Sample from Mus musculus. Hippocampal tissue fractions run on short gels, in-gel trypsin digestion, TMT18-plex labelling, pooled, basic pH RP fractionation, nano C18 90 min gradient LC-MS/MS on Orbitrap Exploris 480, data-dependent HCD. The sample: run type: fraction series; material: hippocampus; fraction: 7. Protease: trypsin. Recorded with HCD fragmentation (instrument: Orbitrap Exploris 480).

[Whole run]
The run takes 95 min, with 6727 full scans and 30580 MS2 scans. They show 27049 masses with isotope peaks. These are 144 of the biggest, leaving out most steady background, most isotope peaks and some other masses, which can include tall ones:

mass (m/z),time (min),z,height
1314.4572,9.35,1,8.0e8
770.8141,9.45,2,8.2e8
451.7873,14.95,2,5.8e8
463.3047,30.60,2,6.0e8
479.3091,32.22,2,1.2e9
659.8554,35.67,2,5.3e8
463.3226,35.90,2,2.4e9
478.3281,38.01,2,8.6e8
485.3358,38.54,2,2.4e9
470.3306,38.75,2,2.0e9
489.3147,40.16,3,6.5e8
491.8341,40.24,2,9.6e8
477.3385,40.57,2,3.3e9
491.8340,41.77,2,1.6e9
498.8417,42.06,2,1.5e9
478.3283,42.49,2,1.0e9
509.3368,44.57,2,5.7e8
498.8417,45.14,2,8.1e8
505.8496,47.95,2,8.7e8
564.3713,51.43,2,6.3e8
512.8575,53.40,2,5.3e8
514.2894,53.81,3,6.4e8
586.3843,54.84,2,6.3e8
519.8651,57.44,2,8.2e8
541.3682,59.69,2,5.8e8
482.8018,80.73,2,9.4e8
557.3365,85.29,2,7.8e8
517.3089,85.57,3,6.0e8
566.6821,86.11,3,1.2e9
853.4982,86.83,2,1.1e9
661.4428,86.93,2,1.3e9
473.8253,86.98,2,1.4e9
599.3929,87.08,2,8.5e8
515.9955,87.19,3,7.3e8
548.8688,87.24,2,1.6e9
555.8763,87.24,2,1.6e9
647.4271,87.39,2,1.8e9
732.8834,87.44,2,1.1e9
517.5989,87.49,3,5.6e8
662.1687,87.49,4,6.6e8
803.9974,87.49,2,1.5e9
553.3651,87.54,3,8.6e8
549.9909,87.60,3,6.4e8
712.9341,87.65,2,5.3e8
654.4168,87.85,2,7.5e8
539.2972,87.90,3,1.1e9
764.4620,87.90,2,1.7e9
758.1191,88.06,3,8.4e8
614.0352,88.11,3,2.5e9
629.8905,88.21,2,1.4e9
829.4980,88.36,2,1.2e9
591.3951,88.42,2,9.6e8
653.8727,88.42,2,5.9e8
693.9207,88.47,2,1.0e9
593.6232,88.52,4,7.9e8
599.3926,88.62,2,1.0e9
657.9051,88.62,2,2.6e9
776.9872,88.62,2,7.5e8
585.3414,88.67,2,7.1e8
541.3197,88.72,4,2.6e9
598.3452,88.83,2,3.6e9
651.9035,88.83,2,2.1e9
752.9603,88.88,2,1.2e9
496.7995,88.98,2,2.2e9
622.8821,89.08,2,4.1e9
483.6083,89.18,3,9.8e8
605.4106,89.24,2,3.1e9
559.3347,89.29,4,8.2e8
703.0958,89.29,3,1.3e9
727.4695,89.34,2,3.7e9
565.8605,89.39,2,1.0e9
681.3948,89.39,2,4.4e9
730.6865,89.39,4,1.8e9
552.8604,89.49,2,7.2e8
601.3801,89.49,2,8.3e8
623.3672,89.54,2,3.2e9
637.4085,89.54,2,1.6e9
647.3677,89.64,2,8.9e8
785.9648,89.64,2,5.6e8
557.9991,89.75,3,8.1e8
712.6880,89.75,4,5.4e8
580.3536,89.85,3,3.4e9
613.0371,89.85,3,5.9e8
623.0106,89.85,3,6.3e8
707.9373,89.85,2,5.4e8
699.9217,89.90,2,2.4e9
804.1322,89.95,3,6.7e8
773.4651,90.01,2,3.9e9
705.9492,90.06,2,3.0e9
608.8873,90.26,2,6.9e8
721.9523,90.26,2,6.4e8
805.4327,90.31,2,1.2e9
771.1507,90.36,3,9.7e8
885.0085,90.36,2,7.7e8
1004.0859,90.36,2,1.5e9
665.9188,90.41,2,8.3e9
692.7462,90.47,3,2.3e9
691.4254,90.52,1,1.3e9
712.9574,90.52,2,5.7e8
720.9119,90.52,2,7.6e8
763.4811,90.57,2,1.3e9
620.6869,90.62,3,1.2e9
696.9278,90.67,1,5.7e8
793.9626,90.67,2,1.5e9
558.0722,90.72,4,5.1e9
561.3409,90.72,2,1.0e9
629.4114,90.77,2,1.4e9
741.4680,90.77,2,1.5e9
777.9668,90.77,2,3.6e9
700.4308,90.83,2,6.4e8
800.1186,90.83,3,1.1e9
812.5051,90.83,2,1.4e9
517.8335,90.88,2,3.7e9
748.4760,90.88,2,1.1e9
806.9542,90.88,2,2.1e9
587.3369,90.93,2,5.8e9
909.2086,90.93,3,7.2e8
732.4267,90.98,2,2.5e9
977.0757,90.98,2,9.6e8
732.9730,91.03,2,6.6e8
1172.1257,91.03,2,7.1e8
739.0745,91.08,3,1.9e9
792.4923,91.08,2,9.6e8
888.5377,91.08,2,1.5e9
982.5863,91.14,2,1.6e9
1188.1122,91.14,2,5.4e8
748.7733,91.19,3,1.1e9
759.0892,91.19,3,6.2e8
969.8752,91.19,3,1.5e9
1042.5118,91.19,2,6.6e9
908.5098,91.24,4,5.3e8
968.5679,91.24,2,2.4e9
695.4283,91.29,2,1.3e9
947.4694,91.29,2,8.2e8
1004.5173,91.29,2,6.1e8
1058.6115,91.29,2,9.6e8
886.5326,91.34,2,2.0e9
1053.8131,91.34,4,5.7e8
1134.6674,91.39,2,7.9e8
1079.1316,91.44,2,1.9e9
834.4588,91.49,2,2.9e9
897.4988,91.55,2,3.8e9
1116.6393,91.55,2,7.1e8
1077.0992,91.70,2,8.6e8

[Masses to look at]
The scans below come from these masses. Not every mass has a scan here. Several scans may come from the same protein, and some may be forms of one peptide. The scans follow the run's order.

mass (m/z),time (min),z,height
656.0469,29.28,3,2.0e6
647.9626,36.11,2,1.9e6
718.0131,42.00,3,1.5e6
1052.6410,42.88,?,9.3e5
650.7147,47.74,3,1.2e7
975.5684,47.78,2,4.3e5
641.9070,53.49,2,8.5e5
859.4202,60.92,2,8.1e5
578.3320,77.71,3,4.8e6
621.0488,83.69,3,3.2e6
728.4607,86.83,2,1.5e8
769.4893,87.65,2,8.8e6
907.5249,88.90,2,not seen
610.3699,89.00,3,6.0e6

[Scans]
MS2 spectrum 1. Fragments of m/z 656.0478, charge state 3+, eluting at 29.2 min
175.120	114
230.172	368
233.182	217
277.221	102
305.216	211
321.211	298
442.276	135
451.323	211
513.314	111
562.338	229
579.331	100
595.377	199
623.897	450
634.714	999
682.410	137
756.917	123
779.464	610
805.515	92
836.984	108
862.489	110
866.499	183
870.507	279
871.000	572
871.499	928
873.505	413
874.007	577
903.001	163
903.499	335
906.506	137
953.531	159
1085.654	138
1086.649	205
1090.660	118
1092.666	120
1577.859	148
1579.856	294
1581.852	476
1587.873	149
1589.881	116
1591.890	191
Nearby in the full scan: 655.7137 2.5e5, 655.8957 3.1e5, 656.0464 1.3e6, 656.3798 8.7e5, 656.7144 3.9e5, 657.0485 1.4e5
Candidate: [+304.2071]-M[+15.9949]K[+304.2071]ESSPSGSK[+304.2071]
Est. probability: 90%
Source protein: MICOS complex subunit Mic19 (Chchd3, Q9CRB9)
Interpreted peaks: [(451.323, "y1"), (595.377, "y3"), (682.410, "y4"), (779.464, "y5"), (866.499, "y6"), (953.531, "y7"), (634.714, "prec-CH4SO+++"), (305.216, "cleaved tag")]

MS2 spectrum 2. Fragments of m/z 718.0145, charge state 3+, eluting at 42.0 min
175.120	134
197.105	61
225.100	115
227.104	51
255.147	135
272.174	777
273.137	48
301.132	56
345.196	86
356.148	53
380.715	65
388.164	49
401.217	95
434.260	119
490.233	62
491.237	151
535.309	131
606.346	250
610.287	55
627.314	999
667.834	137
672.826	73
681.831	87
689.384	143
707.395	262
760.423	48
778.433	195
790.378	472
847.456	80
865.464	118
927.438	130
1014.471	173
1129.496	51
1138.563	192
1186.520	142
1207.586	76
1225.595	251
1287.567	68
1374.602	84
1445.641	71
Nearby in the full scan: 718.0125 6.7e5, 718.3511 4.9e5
Candidate: [+304.2071]-ETATASTGDSHYPEEPR
Est. probability: 99%
Source protein: Sperm-associated antigen 1 (Spag1, Q80ZX8)
Interpreted peaks: [(175.120, "y1"), (272.174, "y2"), (401.217, "y3"), (627.314, "y5"), (790.378, "y6"), (927.438, "y7"), (1014.471, "y8"), (1129.496, "y9"), (1186.520, "y10"), (1287.567, "y11"), (1374.602, "y12"), (1445.641, "y13"), (434.260, "b1"), (535.309, "b2"), (606.346, "b3"), (707.395, "b4"), (778.433, "b5"), (865.464, "b6"), (1138.563, "b9"), (1225.595, "b10"), (681.831, "b11++"), (255.147, "y2-NH3"), (610.287, "y5-NH3"), (689.384, "b4-H2O"), (760.423, "b5-H2O"), (847.456, "b6-H2O"), (1207.586, "b10-H2O"), (672.826, "b11-H2O++"), (197.105, "internal SH-CO"), (225.100, "internal SH"), (227.104, "internal PE"), (273.137, "internal HY-CO"), (301.132, "internal HY"), (356.148, "internal PEE"), (388.164, "internal SHY")]

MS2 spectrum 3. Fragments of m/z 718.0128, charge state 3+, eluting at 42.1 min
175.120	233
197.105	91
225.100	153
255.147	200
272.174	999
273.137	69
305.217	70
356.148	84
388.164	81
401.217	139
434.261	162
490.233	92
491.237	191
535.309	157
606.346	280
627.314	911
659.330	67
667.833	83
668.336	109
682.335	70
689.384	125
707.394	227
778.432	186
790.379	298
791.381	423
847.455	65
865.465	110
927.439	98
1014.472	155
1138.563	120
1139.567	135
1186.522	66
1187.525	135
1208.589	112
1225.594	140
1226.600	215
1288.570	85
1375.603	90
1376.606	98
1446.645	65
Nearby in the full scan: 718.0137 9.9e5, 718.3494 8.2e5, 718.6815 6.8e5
Same precursor as scan 2 and at about the same time. Shared peaks include scan 2's y1, y2, y3, y5, y6, y7, y8 and y10.
Candidate: [+304.2071]-ETATASTGDSHYPEEPR
Est. probability: 99%
Source protein: Sperm-associated antigen 1 (Spag1, Q80ZX8)
Interpreted peaks: [(175.120, "y1"), (272.174, "y2"), (401.217, "y3"), (627.314, "y5"), (790.379, "y6"), (927.439, "y7"), (1014.472, "y8"), (1186.522, "y10"), (434.261, "b1"), (535.309, "b2"), (606.346, "b3"), (707.394, "b4"), (778.432, "b5"), (865.465, "b6"), (1138.563, "b9"), (1225.594, "b10"), (255.147, "y2-NH3"), (689.384, "b4-H2O"), (847.455, "b6-H2O"), (197.105, "internal SH-CO"), (225.100, "internal SH"), (356.148, "internal PEE"), (388.164, "internal SHY"), (305.217, "cleaved tag"), (1139.567, "b9 M+1")]

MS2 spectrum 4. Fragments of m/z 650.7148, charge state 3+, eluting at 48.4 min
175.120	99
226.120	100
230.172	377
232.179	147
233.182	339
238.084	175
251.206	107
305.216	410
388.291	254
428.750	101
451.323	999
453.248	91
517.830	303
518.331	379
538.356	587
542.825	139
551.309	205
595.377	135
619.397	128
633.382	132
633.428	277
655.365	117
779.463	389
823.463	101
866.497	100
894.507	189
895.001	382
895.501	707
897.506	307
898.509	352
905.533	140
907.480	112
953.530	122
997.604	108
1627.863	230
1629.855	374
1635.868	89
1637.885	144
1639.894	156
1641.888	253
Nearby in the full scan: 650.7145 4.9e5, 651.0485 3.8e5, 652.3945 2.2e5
Against scan 1, this peptide measures about 16.00 Da lighter. The peaks in common include that scan's y1, y3, y5, y6 and y7.
Candidate: [+304.2071]-MK[+304.2071]ESSPSGSK[+304.2071]
Est. probability: 99%
Source protein: MICOS complex subunit Mic19 (Chchd3, Q9CRB9)
Interpreted peaks: [(451.323, "y1"), (538.356, "y2"), (595.377, "y3"), (779.463, "y5"), (866.497, "y6"), (953.530, "y7"), (997.604, "b3"), (542.825, "b4++"), (305.216, "cleaved tag")]

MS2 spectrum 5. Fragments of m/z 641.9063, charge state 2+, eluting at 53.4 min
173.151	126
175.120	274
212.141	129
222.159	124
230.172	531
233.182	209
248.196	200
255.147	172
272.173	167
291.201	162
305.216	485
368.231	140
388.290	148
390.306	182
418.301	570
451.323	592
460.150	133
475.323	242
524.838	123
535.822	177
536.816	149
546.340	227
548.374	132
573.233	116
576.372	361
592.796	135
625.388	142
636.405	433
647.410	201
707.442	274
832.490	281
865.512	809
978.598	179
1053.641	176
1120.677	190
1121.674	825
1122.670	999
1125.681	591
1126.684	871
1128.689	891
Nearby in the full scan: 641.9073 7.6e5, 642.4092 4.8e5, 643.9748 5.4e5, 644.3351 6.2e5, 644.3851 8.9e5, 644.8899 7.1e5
Candidate: [+304.2071]-LGTAGQK[+304.2071]
Est. probability: 98%
Source protein: PH domain leucine-rich repeat-containing protein phosphatase 1 (Phlpp1, Q8CHE4)
Interpreted peaks: [(451.323, "y1"), (636.405, "y3"), (707.442, "y4"), (865.512, "y6"), (418.301, "b1"), (475.323, "b2"), (576.372, "b3"), (647.410, "b4"), (832.490, "b6"), (390.306, "a1"), (548.374, "a3"), (305.216, "cleaved tag")]

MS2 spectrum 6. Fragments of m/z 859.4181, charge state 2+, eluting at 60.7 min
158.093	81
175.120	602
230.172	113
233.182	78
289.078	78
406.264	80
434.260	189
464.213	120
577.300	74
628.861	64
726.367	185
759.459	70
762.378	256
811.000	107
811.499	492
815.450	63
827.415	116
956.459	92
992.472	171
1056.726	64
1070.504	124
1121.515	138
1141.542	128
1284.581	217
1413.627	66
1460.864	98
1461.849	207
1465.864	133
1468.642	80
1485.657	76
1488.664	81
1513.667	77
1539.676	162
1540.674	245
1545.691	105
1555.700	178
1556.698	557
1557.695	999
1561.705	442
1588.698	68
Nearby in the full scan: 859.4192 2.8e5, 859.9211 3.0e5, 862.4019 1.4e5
Candidate: [+304.2071]-EYETENAISSDR
Est. probability: 99%
Source protein: Serine/threonine-protein kinase Nek1 (Nek1, P51954)
Interpreted peaks: [(175.120, "y1"), (464.213, "y4"), (577.300, "y5"), (762.378, "y7"), (992.472, "y9"), (1121.515, "y10"), (1284.581, "y11"), (434.260, "b1"), (726.367, "b3"), (827.415, "b4"), (956.459, "b5"), (1070.504, "b6"), (1141.542, "b7"), (158.093, "y1-NH3"), (406.264, "a1")]

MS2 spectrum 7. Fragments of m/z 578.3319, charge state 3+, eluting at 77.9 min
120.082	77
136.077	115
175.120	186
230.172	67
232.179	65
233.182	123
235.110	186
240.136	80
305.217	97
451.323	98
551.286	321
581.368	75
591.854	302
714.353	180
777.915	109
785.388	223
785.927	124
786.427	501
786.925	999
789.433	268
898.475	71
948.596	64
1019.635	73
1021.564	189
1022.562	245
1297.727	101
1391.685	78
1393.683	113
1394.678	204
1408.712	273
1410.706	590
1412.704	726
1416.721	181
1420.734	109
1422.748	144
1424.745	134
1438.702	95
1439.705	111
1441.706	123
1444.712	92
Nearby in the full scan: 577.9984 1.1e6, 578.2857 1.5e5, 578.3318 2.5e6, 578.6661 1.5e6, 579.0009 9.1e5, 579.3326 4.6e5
Candidate: [+304.2071]-MDYALNNK[+304.2071]R
Est. probability: 99%
Source protein: Rap guanine nucleotide exchange factor 4 (Rapgef4, Q9EQZ6)
Interpreted peaks: [(175.120, "y1"), (948.596, "y5"), (1019.635, "y6"), (591.854, "y7++"), (1297.727, "y8"), (551.286, "b2"), (714.353, "b3"), (785.388, "b4"), (898.475, "b5"), (136.077, "immonium Y"), (305.217, "cleaved tag")]

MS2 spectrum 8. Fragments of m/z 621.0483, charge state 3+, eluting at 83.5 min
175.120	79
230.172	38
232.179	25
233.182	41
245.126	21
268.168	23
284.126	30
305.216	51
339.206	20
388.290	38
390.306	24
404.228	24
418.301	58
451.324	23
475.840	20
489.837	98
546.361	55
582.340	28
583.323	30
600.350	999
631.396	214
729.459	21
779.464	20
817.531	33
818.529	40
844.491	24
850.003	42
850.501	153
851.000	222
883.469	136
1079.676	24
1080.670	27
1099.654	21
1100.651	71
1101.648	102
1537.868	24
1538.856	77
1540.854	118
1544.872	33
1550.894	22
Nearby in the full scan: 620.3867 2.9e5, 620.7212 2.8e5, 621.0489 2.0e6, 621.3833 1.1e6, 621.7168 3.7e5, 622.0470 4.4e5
Candidate: [+304.2071]-LQK[+304.2071]PADPVAASR
Est. probability: 99%
Source protein: Zinc finger CCCH domain-containing protein 4 (Zc3h4, Q6ZPZ3)
Interpreted peaks: [(175.120, "y1"), (404.228, "y4"), (600.350, "y6"), (883.469, "y9"), (418.301, "b1"), (546.361, "b2"), (489.837, "b3++"), (631.396, "b6++"), (729.459, "b8++"), (245.126, "y2-NH3"), (582.340, "y6-H2O"), (583.323, "y6-NH3"), (390.306, "a1"), (268.168, "internal PVA"), (284.126, "internal PAD"), (339.206, "internal PVAA"), (305.216, "cleaved tag")]

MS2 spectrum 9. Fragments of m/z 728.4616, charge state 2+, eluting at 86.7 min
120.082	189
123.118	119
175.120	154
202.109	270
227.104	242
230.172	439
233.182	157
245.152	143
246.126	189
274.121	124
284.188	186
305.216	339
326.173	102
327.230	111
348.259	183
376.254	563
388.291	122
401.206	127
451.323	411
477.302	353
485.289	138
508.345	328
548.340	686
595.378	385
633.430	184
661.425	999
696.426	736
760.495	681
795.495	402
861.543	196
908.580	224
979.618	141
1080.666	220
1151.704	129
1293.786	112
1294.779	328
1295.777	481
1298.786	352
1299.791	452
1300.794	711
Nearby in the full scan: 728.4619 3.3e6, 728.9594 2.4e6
Candidate: [+304.2071]-ATALVTSGK[+304.2071]
Est. probability: 99%
Source protein: Ubiquitin-associated protein 2 (Ubap2, Q91VX2)
Interpreted peaks: [(451.323, "y1"), (508.345, "y2"), (595.378, "y3"), (696.426, "y4"), (795.495, "y5"), (908.580, "y6"), (979.618, "y7"), (1080.666, "y8"), (376.254, "b1"), (477.302, "b2"), (548.340, "b3"), (661.425, "b4"), (760.495, "b5"), (861.543, "b6"), (348.259, "a1"), (633.430, "a4"), (305.216, "cleaved tag")]

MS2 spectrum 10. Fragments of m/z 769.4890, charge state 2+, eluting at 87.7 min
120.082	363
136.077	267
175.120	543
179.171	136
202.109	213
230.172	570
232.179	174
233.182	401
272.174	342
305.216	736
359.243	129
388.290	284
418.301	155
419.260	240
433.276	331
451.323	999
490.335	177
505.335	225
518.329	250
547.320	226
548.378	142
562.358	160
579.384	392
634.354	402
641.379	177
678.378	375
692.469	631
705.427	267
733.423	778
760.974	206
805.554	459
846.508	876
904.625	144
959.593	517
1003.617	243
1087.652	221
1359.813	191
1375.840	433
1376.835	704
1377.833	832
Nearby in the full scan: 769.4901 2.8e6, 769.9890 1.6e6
Candidate: [+304.2071]-QNSVLLQK[+304.2071]
Est. probability: 99%
Source protein: Collagen alpha-1(XII) chain (Col12a1, Q60847)
Interpreted peaks: [(451.323, "y1"), (579.384, "y2"), (692.469, "y3"), (805.554, "y4"), (904.625, "y5"), (433.276, "b1"), (547.320, "b2"), (634.354, "b3"), (733.423, "b4"), (846.508, "b5"), (959.593, "b6"), (1087.652, "b7"), (562.358, "y2-NH3"), (705.427, "a4"), (760.974, "prec-NH3++"), (305.216, "cleaved tag")]

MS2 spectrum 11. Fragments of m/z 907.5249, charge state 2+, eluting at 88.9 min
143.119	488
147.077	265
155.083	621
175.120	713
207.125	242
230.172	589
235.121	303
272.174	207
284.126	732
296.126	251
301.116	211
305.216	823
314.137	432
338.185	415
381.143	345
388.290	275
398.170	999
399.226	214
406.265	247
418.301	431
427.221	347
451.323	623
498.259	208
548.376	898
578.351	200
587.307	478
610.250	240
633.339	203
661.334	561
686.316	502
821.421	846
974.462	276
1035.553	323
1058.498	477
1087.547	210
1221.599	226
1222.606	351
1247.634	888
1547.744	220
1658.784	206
Candidate: [+304.2071]-ISSPNTFTNPK[+304.2071]
Est. probability: 90%
Source protein: Unconventional myosin-IXa (Myo9a, Q8C170)
Interpreted peaks: [(451.323, "y1"), (548.376, "y2"), (418.301, "b1"), (305.216, "cleaved tag")]

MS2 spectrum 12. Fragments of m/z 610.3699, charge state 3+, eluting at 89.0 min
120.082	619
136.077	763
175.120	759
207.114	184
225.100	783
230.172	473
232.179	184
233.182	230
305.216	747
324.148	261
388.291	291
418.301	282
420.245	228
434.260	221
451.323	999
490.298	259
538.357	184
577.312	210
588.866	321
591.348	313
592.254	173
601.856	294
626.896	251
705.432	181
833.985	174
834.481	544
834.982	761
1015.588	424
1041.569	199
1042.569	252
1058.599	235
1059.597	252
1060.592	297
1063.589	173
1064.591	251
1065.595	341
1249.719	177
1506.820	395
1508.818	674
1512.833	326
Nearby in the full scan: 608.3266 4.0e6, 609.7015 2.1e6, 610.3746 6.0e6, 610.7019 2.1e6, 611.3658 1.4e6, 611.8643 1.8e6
Candidate: [+304.2071]-DVTLSK[+304.2071]PSFAR
Est. probability: 90%
Source protein: Zinc finger CCCH domain-containing protein 4 (Zc3h4, Q6ZPZ3)
Interpreted peaks: [(175.120, "y1"), (577.312, "y5"), (705.432, "y10++"), (420.245, "b1"), (626.896, "b6++"), (120.082, "immonium F"), (305.216, "cleaved tag")]

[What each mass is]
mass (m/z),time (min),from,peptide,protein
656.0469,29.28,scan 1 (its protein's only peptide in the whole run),[+304.2071]-M[+15.9949]K[+304.2071]ESSPSGSK[+304.2071],Chchd3 (rests on one peptide)
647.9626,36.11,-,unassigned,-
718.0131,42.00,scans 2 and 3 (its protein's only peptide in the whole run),[+304.2071]-ETATASTGDSHYPEEPR,Spag1 (rests on one peptide)
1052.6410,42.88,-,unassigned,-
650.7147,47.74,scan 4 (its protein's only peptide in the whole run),[+304.2071]-MK[+304.2071]ESSPSGSK[+304.2071],Chchd3 (rests on one peptide)
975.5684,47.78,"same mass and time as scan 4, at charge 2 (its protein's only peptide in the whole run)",[+304.2071]-MK[+304.2071]ESSPSGSK[+304.2071],Chchd3 (rests on one peptide)
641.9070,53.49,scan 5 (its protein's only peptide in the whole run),[+304.2071]-LGTAGQK[+304.2071],Phlpp1 (rests on one peptide)
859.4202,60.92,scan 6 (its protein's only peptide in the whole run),[+304.2071]-EYETENAISSDR,Nek1 (rests on one peptide)
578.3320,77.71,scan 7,[+304.2071]-MDYALNNK[+304.2071]R,Rapgef4
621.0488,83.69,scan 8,[+304.2071]-LQK[+304.2071]PADPVAASR,Zc3h4
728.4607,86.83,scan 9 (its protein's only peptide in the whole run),[+304.2071]-ATALVTSGK[+304.2071],Ubap2 (rests on one peptide)
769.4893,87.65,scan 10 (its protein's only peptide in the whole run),[+304.2071]-QNSVLLQK[+304.2071],Col12a1 (rests on one peptide)
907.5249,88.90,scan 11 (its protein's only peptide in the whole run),[+304.2071]-ISSPNTFTNPK[+304.2071],Myo9a (rests on one peptide)
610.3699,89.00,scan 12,[+304.2071]-DVTLSK[+304.2071]PSFAR,Zc3h4

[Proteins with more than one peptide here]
- Scans 8 and 12: 2 peptides of Zinc finger CCCH domain-containing protein 4 (Zc3h4, Q6ZPZ3). These scans cover residues 972-982 and 1083-1094 of its 1304 residues.